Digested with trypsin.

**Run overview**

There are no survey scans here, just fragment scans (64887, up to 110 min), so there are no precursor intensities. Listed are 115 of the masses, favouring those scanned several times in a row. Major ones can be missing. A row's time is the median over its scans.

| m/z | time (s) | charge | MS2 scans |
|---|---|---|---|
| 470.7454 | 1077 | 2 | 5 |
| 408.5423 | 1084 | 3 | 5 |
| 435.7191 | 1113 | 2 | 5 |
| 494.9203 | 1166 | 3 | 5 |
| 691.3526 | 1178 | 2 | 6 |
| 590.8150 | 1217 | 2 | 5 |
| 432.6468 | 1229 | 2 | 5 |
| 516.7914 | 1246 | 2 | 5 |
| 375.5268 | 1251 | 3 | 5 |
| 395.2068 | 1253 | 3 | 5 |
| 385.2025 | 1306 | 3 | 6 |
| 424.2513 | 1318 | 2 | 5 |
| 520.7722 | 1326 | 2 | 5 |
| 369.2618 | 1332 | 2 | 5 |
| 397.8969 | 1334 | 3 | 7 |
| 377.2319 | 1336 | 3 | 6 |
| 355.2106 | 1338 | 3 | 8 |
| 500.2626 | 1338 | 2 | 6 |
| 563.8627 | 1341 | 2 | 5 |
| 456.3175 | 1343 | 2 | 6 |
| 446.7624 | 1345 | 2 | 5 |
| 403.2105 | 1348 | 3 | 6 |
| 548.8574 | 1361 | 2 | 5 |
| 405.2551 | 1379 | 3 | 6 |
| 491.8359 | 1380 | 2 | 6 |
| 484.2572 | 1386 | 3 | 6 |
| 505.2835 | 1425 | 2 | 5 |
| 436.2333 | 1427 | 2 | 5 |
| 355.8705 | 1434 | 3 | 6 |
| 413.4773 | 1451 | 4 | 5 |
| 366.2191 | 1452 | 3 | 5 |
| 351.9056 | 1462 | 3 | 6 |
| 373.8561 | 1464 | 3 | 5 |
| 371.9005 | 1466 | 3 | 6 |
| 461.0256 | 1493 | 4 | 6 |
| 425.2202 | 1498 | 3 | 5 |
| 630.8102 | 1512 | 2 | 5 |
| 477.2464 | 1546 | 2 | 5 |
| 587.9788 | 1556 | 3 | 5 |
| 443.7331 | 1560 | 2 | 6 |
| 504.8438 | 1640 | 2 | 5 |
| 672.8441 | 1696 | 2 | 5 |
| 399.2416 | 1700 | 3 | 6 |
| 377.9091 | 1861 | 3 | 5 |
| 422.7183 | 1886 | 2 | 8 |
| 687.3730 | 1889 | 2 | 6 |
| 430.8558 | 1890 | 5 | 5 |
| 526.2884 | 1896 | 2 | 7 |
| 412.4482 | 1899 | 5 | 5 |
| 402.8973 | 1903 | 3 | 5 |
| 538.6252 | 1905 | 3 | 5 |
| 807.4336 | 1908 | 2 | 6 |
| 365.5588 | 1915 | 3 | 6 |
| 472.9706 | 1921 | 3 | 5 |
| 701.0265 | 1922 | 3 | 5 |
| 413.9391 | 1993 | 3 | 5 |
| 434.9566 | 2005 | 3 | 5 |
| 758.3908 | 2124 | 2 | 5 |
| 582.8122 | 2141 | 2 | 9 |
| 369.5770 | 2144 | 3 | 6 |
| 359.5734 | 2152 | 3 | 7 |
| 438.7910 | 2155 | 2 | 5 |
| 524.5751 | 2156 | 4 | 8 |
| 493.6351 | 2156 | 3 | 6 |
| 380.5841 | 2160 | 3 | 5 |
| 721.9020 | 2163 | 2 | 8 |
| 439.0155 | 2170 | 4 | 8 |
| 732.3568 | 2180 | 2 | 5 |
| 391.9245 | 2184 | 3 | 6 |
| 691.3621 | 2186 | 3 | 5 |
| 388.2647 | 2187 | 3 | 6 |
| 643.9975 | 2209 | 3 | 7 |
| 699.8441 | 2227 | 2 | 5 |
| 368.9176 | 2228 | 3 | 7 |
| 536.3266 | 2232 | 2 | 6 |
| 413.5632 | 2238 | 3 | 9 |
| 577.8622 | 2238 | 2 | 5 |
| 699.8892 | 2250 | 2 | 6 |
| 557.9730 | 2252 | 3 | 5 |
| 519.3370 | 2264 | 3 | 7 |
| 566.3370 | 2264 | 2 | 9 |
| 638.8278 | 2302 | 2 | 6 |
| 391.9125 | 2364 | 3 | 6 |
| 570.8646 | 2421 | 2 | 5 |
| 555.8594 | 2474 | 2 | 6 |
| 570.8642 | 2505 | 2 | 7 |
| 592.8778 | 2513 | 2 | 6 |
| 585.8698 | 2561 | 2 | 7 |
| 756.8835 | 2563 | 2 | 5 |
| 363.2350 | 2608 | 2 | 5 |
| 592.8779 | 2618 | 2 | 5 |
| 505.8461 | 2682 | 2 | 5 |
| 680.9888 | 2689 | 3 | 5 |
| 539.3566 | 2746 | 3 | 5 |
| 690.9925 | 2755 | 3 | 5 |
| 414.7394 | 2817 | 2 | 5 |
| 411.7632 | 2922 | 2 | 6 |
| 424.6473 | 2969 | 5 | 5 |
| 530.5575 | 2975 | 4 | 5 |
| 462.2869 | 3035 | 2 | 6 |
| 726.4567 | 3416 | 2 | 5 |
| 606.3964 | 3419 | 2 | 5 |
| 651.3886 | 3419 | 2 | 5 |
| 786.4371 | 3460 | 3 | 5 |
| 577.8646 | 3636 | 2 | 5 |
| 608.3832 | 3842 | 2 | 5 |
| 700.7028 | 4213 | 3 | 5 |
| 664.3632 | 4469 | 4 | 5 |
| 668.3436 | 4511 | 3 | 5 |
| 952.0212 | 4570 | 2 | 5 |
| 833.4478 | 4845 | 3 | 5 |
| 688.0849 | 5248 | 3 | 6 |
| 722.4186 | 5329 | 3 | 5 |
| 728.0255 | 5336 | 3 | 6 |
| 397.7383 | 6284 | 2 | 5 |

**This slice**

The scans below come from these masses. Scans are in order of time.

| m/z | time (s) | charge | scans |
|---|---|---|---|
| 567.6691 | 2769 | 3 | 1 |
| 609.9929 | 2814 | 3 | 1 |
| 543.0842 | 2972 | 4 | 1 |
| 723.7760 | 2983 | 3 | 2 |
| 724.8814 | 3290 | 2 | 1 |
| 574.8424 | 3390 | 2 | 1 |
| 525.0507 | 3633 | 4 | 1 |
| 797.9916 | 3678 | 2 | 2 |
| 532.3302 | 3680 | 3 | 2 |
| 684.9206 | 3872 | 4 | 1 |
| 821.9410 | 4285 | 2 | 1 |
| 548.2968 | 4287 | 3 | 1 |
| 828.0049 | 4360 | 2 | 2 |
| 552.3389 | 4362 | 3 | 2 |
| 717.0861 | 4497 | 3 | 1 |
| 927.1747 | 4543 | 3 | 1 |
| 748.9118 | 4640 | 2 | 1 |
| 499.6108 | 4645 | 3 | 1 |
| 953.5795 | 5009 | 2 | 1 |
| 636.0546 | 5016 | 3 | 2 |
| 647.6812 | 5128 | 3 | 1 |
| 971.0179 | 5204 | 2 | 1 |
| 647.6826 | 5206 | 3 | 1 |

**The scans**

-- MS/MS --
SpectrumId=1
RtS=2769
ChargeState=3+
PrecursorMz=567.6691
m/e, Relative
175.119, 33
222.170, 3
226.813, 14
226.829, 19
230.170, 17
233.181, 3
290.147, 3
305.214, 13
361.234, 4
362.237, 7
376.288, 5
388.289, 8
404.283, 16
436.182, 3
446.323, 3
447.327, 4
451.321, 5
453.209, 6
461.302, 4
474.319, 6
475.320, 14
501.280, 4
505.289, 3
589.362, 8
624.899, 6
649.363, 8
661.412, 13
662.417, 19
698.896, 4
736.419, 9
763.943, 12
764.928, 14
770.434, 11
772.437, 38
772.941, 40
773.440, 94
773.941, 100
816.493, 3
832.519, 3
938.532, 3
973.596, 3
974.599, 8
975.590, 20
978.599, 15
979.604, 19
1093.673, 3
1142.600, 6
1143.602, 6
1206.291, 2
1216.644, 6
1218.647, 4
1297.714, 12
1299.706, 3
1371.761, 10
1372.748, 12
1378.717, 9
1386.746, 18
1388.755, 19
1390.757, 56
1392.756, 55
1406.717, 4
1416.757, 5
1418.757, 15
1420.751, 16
Candidate: [+304.2071]-VGQNLK[+304.2071]YDR
Reliability: probable
Peak annotations: 175.119 [y1], 290.147 [y2], 453.209 [y3], 1297.714 [y8], 649.363 [y8²⁺], 404.283 [b1], 461.302 [b2], 589.362 [b3], 816.493 [b5], 624.899 [b6²⁺], 763.943 [b8²⁺], 436.182 [y3-NH3], 376.288 [a1], 305.214 [cleaved tag]

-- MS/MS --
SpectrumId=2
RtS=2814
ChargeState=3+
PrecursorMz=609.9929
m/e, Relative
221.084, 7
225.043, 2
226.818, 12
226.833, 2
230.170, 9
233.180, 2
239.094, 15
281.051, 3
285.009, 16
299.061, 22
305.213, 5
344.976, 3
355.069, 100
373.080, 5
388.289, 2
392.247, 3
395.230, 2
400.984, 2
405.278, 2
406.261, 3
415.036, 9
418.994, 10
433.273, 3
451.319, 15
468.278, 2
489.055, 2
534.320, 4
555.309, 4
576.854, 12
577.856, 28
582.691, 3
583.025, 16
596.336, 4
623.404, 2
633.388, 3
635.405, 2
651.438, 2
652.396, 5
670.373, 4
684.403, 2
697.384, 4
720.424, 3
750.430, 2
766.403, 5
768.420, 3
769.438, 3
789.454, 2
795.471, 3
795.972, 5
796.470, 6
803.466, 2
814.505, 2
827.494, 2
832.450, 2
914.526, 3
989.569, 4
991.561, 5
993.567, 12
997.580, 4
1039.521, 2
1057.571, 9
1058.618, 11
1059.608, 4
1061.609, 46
Candidate: [+304.2071]-YSPNWSHSNK[+304.2071]
Reliability: probable
Peak annotations: 451.319 [y1], 652.396 [y3], 789.454 [y4], 395.230 [y4²⁺], 468.278 [b1], 555.309 [b2], 766.403 [b4], 1039.521 [b6], 305.213 [cleaved tag]

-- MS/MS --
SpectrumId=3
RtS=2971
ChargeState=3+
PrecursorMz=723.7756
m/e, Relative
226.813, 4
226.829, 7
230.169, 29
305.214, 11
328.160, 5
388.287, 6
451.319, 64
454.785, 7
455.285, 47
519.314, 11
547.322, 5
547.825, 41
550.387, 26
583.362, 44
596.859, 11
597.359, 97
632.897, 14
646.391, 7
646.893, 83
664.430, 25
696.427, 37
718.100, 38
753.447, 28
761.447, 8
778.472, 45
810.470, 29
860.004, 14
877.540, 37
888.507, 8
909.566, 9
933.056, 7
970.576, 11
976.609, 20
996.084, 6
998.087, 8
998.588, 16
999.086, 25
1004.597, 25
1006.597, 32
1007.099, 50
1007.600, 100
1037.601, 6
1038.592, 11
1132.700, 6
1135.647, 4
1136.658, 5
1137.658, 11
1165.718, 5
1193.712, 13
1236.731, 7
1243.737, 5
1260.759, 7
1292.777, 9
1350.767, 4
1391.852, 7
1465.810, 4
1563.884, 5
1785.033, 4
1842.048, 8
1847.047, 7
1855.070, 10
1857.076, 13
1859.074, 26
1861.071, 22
Candidate: [+304.2071]-GK[+304.2071]DQGVVVNNVK[+304.2071]
Reliability: secure
Peak annotations: 451.319 [y1], 550.387 [y2], 664.430 [y3], 778.472 [y4], 877.540 [y5], 976.609 [y6], 1132.700 [y8], 1260.759 [y9], 909.566 [b3], 455.285 [b3²⁺], 519.314 [b4²⁺], 547.825 [b5²⁺], 1193.712 [b6], 597.359 [b6²⁺], 1292.777 [b7], 646.893 [b7²⁺], 1391.852 [b8], 696.427 [b8²⁺], 753.447 [b9²⁺], 810.470 [b10²⁺], 860.004 [b11²⁺], 761.447 [y4-NH3], 1243.737 [y9-NH3], 1165.718 [a6], 718.100 [precursor-NH3³⁺], 328.160 [internal-VNN], 305.214 [cleaved tag]

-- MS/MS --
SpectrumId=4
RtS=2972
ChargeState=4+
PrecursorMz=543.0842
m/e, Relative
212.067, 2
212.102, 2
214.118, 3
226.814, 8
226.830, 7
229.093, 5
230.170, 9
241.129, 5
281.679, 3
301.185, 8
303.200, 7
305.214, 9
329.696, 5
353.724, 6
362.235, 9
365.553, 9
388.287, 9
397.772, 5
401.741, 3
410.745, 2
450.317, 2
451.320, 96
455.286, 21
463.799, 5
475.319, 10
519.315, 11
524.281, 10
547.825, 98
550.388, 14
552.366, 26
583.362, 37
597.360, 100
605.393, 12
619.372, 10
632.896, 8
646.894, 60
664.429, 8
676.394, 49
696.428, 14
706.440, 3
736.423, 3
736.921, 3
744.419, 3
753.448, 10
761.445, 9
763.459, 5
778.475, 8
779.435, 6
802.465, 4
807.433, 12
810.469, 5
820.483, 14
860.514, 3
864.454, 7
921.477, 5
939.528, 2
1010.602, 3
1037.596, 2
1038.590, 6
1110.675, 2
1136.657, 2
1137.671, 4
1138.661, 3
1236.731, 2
Same neutral mass as scan 3, in a different charge state and at about the same time. The peaks in common include scan 3's b7²⁺, b8²⁺, b9²⁺, b10²⁺, y1, y2, y3 and y4.
Candidate: [+304.2071]-GK[+304.2071]DQGVVVNNVK[+304.2071]
Reliability: secure
Peak annotations: 451.320 [y1], 550.388 [y2], 664.429 [y3], 778.475 [y4], 362.235 [b1], 397.772 [b2²⁺], 455.286 [b3²⁺], 519.315 [b4²⁺], 547.825 [b5²⁺], 597.360 [b6²⁺], 646.894 [b7²⁺], 696.428 [b8²⁺], 753.448 [b9²⁺], 810.469 [b10²⁺], 761.445 [y4-NH3], 860.514 [y5-NH3], 214.118 [internal-VN], 229.093 [internal-NN], 676.394 [internal-K[+304.2071]DQ], 305.214 [cleaved tag]

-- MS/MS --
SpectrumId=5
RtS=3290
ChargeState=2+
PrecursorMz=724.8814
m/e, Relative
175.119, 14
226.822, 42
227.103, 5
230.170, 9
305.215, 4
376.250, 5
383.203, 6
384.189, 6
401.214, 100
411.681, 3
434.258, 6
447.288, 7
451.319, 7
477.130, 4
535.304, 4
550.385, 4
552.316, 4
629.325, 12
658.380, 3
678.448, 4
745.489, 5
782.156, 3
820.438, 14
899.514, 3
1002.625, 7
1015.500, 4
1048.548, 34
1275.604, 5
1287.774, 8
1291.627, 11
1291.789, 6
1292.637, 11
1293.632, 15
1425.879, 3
Candidate: [+304.2071]-ETLGDIDPER
Reliability: secure
Peak annotations: 175.119 [y1], 401.214 [y3], 629.325 [y5], 1015.500 [y9], 434.258 [b1], 535.304 [b2], 820.438 [b5], 1048.548 [b7], 383.203 [y3-H2O], 384.189 [y3-NH3], 227.103 [internal-PE], 305.215 [cleaved tag]

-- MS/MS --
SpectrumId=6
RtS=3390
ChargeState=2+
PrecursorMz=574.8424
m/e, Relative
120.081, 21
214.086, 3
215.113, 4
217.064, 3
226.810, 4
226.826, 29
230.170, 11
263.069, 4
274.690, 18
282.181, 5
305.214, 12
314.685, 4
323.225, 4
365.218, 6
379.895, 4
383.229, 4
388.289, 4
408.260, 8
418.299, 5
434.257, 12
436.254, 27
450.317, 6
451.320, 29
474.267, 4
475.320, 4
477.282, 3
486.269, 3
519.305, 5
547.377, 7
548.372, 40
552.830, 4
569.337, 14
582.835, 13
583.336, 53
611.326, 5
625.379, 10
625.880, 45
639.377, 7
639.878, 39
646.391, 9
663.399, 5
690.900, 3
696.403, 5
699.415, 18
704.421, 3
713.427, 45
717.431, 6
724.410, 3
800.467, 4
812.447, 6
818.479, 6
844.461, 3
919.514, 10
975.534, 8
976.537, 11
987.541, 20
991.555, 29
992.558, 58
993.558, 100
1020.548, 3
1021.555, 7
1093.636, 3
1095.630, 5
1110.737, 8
Candidate: [+304.2071]-MPIATVGR
Reliability: probable
Peak annotations: 713.427 [y7], 436.254 [b1], 646.391 [b3], 717.431 [b4], 818.479 [b5], 215.113 [y2-NH3], 486.269 [y5-NH3], 696.403 [y7-NH3], 699.415 [b4-H2O], 800.467 [b5-H2O], 408.260 [a1], 305.214 [cleaved tag]

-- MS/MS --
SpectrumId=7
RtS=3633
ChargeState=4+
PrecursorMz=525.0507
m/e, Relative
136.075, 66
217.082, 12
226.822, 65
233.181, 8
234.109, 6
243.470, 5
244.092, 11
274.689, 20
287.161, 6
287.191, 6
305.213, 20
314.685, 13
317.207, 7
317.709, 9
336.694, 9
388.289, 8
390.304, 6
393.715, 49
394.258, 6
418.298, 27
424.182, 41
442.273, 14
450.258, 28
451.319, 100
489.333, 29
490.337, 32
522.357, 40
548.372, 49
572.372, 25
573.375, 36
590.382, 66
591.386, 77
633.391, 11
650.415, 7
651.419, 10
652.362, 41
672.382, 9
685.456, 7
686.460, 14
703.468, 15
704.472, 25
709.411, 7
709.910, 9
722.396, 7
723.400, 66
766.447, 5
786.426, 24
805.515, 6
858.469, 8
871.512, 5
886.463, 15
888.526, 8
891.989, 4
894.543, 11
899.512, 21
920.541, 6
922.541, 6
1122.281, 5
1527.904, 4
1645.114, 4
Candidate: [+304.2071]-HMVNLPPNDLNPK[+304.2071]
Reliability: secure
Peak annotations: 451.319 [y1], 548.372 [y2], 274.689 [y2²⁺], 442.273 [b1], 287.161 [b2²⁺], 672.382 [b3], 336.694 [b3²⁺], 786.426 [b4], 393.715 [b4²⁺], 899.512 [b5], 450.258 [b5²⁺], 871.512 [a5], 424.182 [internal-PPND], 305.213 [cleaved tag]

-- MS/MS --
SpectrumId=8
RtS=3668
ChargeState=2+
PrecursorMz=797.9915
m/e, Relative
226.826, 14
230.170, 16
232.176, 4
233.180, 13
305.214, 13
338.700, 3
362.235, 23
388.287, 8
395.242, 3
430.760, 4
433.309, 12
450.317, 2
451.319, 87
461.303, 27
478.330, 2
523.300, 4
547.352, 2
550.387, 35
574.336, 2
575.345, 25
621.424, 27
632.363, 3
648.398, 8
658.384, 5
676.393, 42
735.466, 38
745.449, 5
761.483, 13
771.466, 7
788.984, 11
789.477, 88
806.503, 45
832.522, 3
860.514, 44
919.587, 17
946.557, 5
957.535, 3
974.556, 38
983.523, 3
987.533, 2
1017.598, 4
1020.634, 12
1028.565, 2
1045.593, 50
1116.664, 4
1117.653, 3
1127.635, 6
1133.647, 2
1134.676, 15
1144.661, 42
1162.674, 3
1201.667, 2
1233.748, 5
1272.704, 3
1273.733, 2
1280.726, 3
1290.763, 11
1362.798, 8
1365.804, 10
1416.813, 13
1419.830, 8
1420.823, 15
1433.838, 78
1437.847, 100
Candidate: [+304.2071]-GVNTLANAVK[+304.2071]
Reliability: secure
Peak annotations: 451.319 [y1], 550.387 [y2], 621.424 [y3], 735.466 [y4], 806.503 [y5], 919.587 [y6], 1020.634 [y7], 1134.676 [y8], 1233.748 [y9], 362.235 [b1], 461.303 [b2], 575.345 [b3], 676.393 [b4], 789.477 [b5], 860.514 [b6], 974.556 [b7], 1045.593 [b8], 1144.661 [b9], 395.242 [y5-NH3²⁺], 1116.664 [y8-H2O], 1117.653 [y8-NH3], 658.384 [b4-H2O], 771.466 [b5-H2O], 957.535 [b7-NH3], 1028.565 [b8-NH3], 1127.635 [b9-NH3], 433.309 [a2], 547.352 [a3], 648.398 [a4], 761.483 [a5], 832.522 [a6], 946.557 [a7], 1017.598 [a8], 788.984 [precursor-H2O²⁺], 305.214 [cleaved tag]

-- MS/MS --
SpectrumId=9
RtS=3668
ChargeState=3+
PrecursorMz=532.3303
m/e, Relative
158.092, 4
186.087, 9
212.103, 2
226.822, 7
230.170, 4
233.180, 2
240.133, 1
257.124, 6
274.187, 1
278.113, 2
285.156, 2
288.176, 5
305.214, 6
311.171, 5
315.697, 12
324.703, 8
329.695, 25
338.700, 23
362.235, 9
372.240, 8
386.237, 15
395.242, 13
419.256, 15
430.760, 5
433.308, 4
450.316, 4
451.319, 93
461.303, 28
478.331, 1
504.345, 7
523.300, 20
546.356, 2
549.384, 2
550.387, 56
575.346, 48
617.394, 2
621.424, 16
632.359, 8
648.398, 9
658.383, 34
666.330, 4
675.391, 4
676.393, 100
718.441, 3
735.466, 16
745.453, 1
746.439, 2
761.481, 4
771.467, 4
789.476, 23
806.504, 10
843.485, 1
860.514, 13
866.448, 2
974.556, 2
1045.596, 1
The same neutral mass as scan 8, in a different charge state and at about the same time. Recurring here: that scan's b6, b7, b8, y1, y2, y3, y4 and y5.
Candidate: [+304.2071]-GVNTLANAVK[+304.2071]
Reliability: secure
Peak annotations: 451.319 [y1], 550.387 [y2], 621.424 [y3], 735.466 [y4], 806.504 [y5], 362.235 [b1], 461.303 [b2], 575.346 [b3], 676.393 [b4], 789.476 [b5], 860.514 [b6], 974.556 [b7], 1045.596 [b8], 718.441 [y4-NH3], 395.242 [y5-NH3²⁺], 658.383 [b4-H2O], 771.467 [b5-H2O], 843.485 [b6-NH3], 433.308 [a2], 648.398 [a4], 761.481 [a5], 158.092 [internal-AN-CO], 186.087 [internal-AN], 257.124 [internal-ANA], 285.156 [internal-NAV], 305.214 [cleaved tag]

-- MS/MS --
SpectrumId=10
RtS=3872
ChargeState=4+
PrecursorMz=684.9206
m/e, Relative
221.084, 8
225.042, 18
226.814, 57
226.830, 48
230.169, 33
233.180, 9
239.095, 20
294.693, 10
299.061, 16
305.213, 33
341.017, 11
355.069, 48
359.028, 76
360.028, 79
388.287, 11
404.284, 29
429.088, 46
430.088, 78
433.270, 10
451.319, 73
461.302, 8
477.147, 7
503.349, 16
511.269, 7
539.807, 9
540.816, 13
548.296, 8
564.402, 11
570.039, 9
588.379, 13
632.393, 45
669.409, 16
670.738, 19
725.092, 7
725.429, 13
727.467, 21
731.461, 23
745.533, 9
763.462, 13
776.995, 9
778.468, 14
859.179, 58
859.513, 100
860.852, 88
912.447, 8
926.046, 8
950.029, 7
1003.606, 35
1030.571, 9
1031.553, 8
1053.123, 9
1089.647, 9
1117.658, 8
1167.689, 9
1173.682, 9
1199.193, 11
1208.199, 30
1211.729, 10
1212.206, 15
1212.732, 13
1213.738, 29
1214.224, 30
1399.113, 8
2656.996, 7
Candidate: [+304.2071]-VVEVPSDK[+304.2071]K[+304.2071]DYLK[+304.2071]
Reliability: secure
Peak annotations: 451.319 [y1], 564.402 [y2], 727.467 [y3], 1003.606 [y9²⁺], 669.409 [y9³⁺], 1117.658 [y11²⁺], 778.468 [y12³⁺], 404.284 [b1], 503.349 [b2], 632.393 [b3], 731.461 [b4], 1030.571 [b7], 670.738 [b10³⁺], 725.092 [b11³⁺], 305.213 [cleaved tag], 725.429 [b11³⁺ M+1]

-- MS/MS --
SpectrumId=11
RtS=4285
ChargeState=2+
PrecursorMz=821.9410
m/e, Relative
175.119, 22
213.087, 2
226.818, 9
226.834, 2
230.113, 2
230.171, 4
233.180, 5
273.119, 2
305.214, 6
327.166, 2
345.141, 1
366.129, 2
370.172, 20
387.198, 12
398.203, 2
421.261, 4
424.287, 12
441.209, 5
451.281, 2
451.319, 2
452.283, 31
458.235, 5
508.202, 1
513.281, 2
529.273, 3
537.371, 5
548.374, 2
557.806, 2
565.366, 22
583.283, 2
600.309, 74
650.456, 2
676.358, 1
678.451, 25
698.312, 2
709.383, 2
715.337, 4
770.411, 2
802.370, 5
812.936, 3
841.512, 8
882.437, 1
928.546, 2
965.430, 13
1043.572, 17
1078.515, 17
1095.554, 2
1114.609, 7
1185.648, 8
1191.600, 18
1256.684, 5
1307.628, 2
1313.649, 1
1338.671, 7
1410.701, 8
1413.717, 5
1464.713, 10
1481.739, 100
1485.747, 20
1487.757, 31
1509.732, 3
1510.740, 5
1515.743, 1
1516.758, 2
Candidate: [+304.2071]-FIIYSDAAAPDR
Reliability: secure
Peak annotations: 175.119 [y1], 387.198 [y3], 458.235 [y4], 529.273 [y5], 600.309 [y6], 715.337 [y7], 802.370 [y8], 965.430 [y9], 1078.515 [y10], 1191.600 [y11], 452.283 [b1], 565.366 [b2], 678.451 [b3], 841.512 [b4], 928.546 [b5], 1043.572 [b6], 1114.609 [b7], 1185.648 [b8], 1256.684 [b9], 273.119 [y2-NH3], 370.172 [y3-NH3], 441.209 [y4-NH3], 583.283 [y6-NH3], 698.312 [y7-NH3], 424.287 [a1], 537.371 [a2], 650.456 [a3], 812.936 [precursor-H2O²⁺], 213.087 [internal-PD], 345.141 [internal-SDAA], 366.129 [internal-YSD], 305.214 [cleaved tag]

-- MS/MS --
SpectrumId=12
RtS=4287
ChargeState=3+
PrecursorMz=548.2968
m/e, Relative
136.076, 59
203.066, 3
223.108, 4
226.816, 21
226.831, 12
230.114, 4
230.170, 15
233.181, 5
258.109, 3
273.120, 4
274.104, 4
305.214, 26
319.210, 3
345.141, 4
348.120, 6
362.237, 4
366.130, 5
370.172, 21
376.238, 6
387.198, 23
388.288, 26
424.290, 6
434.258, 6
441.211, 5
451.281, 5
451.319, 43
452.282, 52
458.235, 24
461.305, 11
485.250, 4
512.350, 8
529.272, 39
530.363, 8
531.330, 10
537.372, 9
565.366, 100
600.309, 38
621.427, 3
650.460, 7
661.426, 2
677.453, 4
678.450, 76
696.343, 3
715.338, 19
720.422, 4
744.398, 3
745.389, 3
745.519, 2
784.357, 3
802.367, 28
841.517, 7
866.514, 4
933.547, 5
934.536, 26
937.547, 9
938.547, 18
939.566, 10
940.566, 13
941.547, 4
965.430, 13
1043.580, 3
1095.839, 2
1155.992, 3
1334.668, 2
Same neutral mass as scan 11, at another charge and at about the same time. Shared peaks include scan 11's b6, y3, y4, y5, y6, y7, y8 and y9.
Candidate: [+304.2071]-FIIYSDAAAPDR
Reliability: secure
Peak annotations: 387.198 [y3], 458.235 [y4], 529.272 [y5], 600.309 [y6], 715.338 [y7], 802.367 [y8], 965.430 [y9], 452.282 [b1], 565.366 [b2], 678.450 [b3], 841.517 [b4], 1043.580 [b6], 273.120 [y2-NH3], 370.172 [y3-NH3], 441.211 [y4-NH3], 784.357 [y8-H2O], 424.290 [a1], 537.372 [a2], 650.460 [a3], 203.066 [internal-SD], 258.109 [internal-DAA], 274.104 [internal-SDA], 345.141 [internal-SDAA], 348.120 [internal-YSD-H2O], 366.130 [internal-YSD], 136.076 [imm(Y)], 305.214 [cleaved tag]

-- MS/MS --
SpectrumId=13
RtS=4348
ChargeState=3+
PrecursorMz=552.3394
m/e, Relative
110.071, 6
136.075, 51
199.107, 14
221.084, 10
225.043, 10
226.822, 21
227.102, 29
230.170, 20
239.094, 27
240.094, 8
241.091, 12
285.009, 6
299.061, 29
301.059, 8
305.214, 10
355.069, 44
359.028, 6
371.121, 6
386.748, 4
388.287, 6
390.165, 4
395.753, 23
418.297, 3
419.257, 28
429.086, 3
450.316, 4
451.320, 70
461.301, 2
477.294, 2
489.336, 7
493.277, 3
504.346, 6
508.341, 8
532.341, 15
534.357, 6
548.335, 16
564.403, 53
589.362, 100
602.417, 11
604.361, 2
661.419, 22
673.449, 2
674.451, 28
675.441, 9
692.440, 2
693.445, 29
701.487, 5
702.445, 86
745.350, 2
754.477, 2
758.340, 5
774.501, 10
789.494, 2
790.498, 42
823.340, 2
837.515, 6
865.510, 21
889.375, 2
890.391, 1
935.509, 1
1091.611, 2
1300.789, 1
Candidate: [+304.2071]-NIGIYPEIK[+304.2071]
Reliability: secure
Peak annotations: 451.320 [y1], 564.403 [y2], 693.445 [y3], 790.498 [y4], 395.753 [y4²⁺], 419.257 [b1], 532.341 [b2], 589.362 [b3], 702.445 [b4], 865.510 [b5], 1091.611 [b7], 675.441 [y3-H2O], 386.748 [y4-H2O²⁺], 504.346 [a2], 674.451 [a4], 837.515 [a5], 199.107 [internal-PE-CO], 227.102 [internal-PE], 390.165 [internal-YPE], 136.075 [imm(Y)], 305.214 [cleaved tag]

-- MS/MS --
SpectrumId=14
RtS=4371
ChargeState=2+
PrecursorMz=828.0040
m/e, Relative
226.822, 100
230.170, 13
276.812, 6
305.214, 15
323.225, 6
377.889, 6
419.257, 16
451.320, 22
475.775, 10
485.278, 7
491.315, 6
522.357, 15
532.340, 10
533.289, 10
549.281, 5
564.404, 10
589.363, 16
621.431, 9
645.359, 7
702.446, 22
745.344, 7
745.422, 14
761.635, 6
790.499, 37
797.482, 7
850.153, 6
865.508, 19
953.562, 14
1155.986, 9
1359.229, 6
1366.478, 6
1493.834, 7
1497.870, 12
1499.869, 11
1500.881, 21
The same neutral mass as scan 13, at another charge and at about the same time. Shared peaks include scan 13's b1, b2, b3, b4, b5, y1, y2 and y4.
Candidate: [+304.2071]-NIGIYPEIK[+304.2071]
Reliability: secure
Peak annotations: 451.320 [y1], 564.404 [y2], 790.499 [y4], 953.562 [y5], 419.257 [b1], 532.340 [b2], 589.363 [b3], 702.446 [b4], 865.508 [b5], 305.214 [cleaved tag]

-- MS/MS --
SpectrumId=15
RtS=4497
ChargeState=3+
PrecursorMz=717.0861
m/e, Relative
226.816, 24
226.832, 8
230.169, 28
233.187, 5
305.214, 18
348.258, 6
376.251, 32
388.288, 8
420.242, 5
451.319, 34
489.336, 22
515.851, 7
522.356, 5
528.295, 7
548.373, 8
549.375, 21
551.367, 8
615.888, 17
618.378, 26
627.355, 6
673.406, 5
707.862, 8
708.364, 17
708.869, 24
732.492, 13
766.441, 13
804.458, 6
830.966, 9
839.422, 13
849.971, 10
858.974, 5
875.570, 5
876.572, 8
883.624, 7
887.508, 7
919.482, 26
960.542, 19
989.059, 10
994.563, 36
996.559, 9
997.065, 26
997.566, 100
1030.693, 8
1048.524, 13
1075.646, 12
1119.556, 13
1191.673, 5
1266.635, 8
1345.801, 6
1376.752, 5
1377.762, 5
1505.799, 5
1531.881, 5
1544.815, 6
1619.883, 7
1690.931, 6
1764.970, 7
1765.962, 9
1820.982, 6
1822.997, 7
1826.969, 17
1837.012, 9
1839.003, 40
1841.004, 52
Candidate: [+304.2071]-AIEWDEAFK[+304.2071]K[+304.2071]
Reliability: secure
Peak annotations: 451.319 [y1], 883.624 [y2], 1030.693 [y3], 515.851 [y3²⁺], 551.367 [y4²⁺], 615.888 [y5²⁺], 1345.801 [y6], 673.406 [y6²⁺], 1531.881 [y7], 766.441 [y7²⁺], 830.966 [y8²⁺], 887.508 [y9²⁺], 376.251 [b1], 489.336 [b2], 618.378 [b3], 804.458 [b4], 919.482 [b5], 1048.524 [b6], 1119.556 [b7], 1266.635 [b8], 849.971 [b9²⁺], 348.258 [a1], 305.214 [cleaved tag]

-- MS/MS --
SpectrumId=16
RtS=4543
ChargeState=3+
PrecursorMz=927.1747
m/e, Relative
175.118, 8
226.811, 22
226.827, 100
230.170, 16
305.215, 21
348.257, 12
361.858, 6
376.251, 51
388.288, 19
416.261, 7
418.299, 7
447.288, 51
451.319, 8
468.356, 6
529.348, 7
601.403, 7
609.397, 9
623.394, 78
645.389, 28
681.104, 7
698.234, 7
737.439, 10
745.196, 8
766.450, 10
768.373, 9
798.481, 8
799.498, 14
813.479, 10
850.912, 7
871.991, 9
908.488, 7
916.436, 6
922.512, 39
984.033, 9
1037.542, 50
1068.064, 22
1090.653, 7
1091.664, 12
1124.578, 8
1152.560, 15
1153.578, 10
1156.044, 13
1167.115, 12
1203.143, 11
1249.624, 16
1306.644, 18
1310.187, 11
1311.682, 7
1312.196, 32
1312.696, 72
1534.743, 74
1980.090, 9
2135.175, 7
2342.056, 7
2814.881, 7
Candidate: [+304.2071]-AAPTPAK[+304.2071]PMGPN[+0.9840]DYMVIGLAR
Reliability: secure
Peak annotations: 175.118 [y1], 416.261 [y4], 529.348 [y5], 922.512 [y8], 1037.542 [y9], 1152.560 [y10], 1249.624 [y11], 1306.644 [y12], 1534.743 [y14], 984.033 [y15²⁺], 1068.064 [y17²⁺], 1167.115 [y19²⁺], 376.251 [b1], 447.288 [b2], 645.389 [b4], 813.479 [b6], 623.394 [b7²⁺], 737.439 [b9²⁺], 871.991 [b12²⁺], 348.257 [a1], 601.403 [internal-PAK[+304.2071]], 799.498 [internal-PTPAK[+304.2071]], 305.215 [cleaved tag]

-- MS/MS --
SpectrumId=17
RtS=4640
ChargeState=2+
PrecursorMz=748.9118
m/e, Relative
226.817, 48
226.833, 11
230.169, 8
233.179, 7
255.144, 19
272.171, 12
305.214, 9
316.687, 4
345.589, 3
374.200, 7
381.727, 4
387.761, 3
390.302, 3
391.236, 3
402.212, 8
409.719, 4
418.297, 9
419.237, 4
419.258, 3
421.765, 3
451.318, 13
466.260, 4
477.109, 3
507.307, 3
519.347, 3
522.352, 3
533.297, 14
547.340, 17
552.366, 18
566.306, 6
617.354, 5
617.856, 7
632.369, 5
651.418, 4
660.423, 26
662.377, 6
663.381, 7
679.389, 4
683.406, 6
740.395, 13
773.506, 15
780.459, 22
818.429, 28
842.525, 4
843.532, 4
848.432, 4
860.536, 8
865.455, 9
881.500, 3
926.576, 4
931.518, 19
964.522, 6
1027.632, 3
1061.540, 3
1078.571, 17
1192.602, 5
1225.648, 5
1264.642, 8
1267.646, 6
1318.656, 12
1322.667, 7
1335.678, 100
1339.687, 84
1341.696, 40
Candidate: [+304.2071]-NNVDAIFFPR
Reliability: secure
Peak annotations: 272.171 [y2], 419.237 [y3], 566.306 [y4], 679.389 [y5], 865.455 [y7], 964.522 [y8], 419.258 [b1], 533.297 [b2], 632.369 [b3], 818.429 [b5], 931.518 [b6], 1078.571 [b7], 1225.648 [b8], 255.144 [y2-NH3], 402.212 [y3-NH3], 848.432 [y7-NH3], 740.395 [precursor-NH3²⁺], 305.214 [cleaved tag]
Probable co-eluting peptide: [+304.2071]-LEILSTSNAETPMTK[+304.2071], charge 3, m/z 748.42; its peaks: 451.318 [y1], 547.340 [b2], 552.366 [y2], 660.423 [b3], 683.406 [y3], 773.506 [b4], 780.459 [y4], 860.536 [b5], 881.500 [y5]

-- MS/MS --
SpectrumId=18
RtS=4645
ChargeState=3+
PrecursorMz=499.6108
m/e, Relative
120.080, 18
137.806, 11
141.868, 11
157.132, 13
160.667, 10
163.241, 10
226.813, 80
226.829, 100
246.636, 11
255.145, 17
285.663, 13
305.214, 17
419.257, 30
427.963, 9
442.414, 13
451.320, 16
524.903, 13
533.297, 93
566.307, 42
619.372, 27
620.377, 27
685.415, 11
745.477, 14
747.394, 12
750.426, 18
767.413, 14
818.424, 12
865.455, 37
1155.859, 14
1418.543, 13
The same neutral mass as scan 17, at another charge and at about the same time. Recurring here: that scan's b1, b2, b5, y4 and y7.
Candidate: [+304.2071]-NNVDAIFFPR
Reliability: secure
Peak annotations: 566.307 [y4], 750.426 [y6], 865.455 [y7], 419.257 [b1], 533.297 [b2], 747.394 [b4], 818.424 [b5], 255.145 [y2-NH3], 120.080 [imm(F)], 305.214 [cleaved tag]

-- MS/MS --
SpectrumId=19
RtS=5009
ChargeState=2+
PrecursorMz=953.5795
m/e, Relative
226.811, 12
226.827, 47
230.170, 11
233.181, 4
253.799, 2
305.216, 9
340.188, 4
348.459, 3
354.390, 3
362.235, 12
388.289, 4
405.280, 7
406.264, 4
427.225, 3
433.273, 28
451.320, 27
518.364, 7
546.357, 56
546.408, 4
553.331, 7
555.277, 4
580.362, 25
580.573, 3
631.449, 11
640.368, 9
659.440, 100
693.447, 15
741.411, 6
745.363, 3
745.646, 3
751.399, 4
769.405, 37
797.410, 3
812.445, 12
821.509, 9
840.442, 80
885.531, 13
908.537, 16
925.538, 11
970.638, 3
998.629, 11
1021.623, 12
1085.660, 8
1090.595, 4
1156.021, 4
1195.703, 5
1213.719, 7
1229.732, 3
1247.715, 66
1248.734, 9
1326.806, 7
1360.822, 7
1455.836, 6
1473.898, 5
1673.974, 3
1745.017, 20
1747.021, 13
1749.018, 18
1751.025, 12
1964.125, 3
Candidate: [+304.2071]-GALLPELSQIEK[+304.2071]
Reliability: secure
Peak annotations: 451.320 [y1], 580.362 [y2], 693.447 [y3], 821.509 [y4], 908.537 [y5], 1021.623 [y6], 1247.715 [y8], 1473.898 [y10], 362.235 [b1], 433.273 [b2], 546.357 [b3], 659.440 [b4], 885.531 [b6], 998.629 [b7], 1085.660 [b8], 1213.719 [b9], 1326.806 [b10], 1455.836 [b11], 1195.703 [b9-H2O], 405.280 [a2], 518.364 [a3], 631.449 [a4], 340.188 [internal-LPE], 555.277 [internal-PELSQ], 305.216 [cleaved tag]

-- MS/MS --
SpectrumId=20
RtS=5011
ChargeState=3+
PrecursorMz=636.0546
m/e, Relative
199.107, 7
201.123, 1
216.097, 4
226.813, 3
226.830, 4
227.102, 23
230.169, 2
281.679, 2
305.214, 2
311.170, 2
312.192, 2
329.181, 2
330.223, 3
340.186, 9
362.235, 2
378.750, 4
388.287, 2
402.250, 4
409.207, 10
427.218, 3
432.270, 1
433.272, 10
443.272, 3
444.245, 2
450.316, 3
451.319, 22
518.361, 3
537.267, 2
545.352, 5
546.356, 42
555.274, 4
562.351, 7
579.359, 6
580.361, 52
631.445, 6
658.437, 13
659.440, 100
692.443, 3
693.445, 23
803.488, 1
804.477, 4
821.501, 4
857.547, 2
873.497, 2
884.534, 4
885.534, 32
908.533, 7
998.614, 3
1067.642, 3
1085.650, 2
The same neutral mass as scan 19, at another charge and at about the same time. Shared peaks include scan 19's b6, b7, b8, y1, y2, y3, y4 and y5.
Candidate: [+304.2071]-GALLPELSQIEK[+304.2071]
Reliability: secure
Peak annotations: 451.319 [y1], 580.361 [y2], 693.445 [y3], 821.501 [y4], 908.533 [y5], 362.235 [b1], 433.272 [b2], 546.356 [b3], 659.440 [b4], 885.534 [b6], 998.614 [b7], 1085.650 [b8], 562.351 [y2-H2O], 281.679 [y2-H2O²⁺], 803.488 [y4-H2O], 804.477 [y4-NH3], 402.250 [y4-H2O²⁺], 1067.642 [b8-H2O], 518.361 [a3], 631.445 [a4], 199.107 [internal-PE-CO], 201.123 [internal-LS], 216.097 [internal-SQ], 227.102 [internal-PE], 311.170 [internal-LSQ-H2O], 329.181 [internal-LSQ], 340.186 [internal-LPE], 427.218 [internal-PELS], 555.274 [internal-PELSQ], 305.214 [cleaved tag]

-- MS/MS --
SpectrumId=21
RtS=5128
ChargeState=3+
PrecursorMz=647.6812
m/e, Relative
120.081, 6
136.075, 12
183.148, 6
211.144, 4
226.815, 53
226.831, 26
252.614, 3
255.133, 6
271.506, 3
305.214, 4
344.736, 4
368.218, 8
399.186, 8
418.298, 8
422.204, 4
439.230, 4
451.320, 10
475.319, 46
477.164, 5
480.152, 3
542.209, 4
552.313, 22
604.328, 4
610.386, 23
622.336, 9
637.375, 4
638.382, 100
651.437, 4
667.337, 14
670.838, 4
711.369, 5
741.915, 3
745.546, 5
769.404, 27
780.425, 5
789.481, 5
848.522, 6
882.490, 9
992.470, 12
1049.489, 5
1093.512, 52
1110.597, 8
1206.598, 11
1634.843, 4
Candidate: [+304.2071]-LGYPITDD[-18.0106]LDIYTR
Reliability: uncertain
Alternatives: [+304.2071]-LGYPITD[-18.0106]DLDIYTR - uncertain
Peak annotations under the best match: 439.230 [y3], 552.313 [y4], 667.337 [y5], 780.425 [y6], 992.470 [y8], 1093.512 [y9], 1206.598 [y10], 418.298 [b1], 475.319 [b2], 638.382 [b3], 848.522 [b5], 422.204 [y3-NH3], 610.386 [a3], 183.148 [internal-PI-CO], 211.144 [internal-PI], 136.075 [imm(Y)], 305.214 [cleaved tag]

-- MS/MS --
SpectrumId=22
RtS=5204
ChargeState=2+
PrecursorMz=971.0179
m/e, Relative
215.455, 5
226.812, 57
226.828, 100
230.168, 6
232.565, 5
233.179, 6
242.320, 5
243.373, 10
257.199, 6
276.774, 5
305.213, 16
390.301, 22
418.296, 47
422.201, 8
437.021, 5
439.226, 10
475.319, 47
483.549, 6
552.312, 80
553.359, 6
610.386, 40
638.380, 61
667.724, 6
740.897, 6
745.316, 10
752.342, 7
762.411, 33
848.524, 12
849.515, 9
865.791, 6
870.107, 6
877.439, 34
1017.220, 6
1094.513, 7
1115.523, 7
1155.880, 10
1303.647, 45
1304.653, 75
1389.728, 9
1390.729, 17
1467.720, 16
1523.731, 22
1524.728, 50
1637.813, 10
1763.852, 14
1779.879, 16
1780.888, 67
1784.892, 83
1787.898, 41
Candidate: [+304.2071]-LGYPITDDLD[-18.0106]IYTR
Reliability: probable
Peak annotations: 439.226 [y3], 552.312 [y4], 762.411 [y6], 877.439 [y7], 1303.647 [y11], 1523.731 [y13], 418.296 [b1], 475.319 [b2], 638.380 [b3], 848.524 [b5], 1389.728 [b10], 422.201 [y3-NH3], 390.301 [a1], 610.386 [a3], 305.213 [cleaved tag]

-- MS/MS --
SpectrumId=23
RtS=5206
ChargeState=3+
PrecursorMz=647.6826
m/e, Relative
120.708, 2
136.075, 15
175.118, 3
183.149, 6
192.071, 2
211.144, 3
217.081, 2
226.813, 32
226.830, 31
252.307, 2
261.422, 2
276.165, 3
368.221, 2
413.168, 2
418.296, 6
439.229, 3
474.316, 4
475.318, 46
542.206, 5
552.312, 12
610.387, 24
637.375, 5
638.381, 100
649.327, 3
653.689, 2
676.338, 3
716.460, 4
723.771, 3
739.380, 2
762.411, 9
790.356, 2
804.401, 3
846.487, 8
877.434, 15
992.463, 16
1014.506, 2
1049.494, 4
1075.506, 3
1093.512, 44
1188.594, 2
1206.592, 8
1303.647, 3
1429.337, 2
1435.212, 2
Same neutral mass as scan 22, in a different charge state and at about the same time. The peaks in common include scan 22's b1, b2, b3, y3, y4, y6, y7 and y11.
Candidate: [+304.2071]-LGYPITDDLD[-18.0106]IYTR
Reliability: probable
Peak annotations: 175.118 [y1], 276.165 [y2], 439.229 [y3], 552.312 [y4], 649.327 [y5], 762.411 [y6], 877.434 [y7], 992.463 [y8], 1093.512 [y9], 1206.592 [y10], 1303.647 [y11], 418.296 [b1], 475.318 [b2], 638.381 [b3], 1075.506 [y9-H2O], 1188.594 [y10-H2O], 610.387 [a3], 183.149 [internal-PI-CO], 211.144 [internal-PI], 217.081 [internal-TD], 136.075 [imm(Y)]

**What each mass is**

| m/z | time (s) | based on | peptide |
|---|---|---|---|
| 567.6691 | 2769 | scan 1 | [+304.2071]-VGQNLK[+304.2071]YDR |
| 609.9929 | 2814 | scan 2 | [+304.2071]-YSPNWSHSNK[+304.2071] |
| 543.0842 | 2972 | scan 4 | [+304.2071]-GK[+304.2071]DQGVVVNNVK[+304.2071] |
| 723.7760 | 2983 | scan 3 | [+304.2071]-GK[+304.2071]DQGVVVNNVK[+304.2071] |
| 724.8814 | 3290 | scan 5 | [+304.2071]-ETLGDIDPER |
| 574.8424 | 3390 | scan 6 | [+304.2071]-MPIATVGR |
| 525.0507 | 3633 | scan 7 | [+304.2071]-HMVNLPPNDLNPK[+304.2071] |
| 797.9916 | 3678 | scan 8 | [+304.2071]-GVNTLANAVK[+304.2071] |
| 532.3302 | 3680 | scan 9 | [+304.2071]-GVNTLANAVK[+304.2071] |
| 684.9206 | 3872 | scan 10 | [+304.2071]-VVEVPSDK[+304.2071]K[+304.2071]DYLK[+304.2071] |
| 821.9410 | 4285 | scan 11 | [+304.2071]-FIIYSDAAAPDR |
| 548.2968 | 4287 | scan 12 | [+304.2071]-FIIYSDAAAPDR |
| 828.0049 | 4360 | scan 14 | [+304.2071]-NIGIYPEIK[+304.2071] |
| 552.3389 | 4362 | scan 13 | [+304.2071]-NIGIYPEIK[+304.2071] |
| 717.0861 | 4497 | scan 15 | [+304.2071]-AIEWDEAFK[+304.2071]K[+304.2071] |
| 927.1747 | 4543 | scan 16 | [+304.2071]-AAPTPAK[+304.2071]PMGPN[+0.9840]DYMVIGLAR |
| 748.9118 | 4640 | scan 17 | [+304.2071]-NNVDAIFFPR |
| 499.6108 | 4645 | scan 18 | [+304.2071]-NNVDAIFFPR |
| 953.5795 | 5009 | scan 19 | [+304.2071]-GALLPELSQIEK[+304.2071] |
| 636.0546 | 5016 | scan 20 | [+304.2071]-GALLPELSQIEK[+304.2071] |
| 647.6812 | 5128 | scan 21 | [+304.2071]-LGYPITDD[-18.0106]LDIYTR (site uncertain) |
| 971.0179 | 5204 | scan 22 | [+304.2071]-LGYPITDDLD[-18.0106]IYTR |
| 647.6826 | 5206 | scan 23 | [+304.2071]-LGYPITDDLD[-18.0106]IYTR |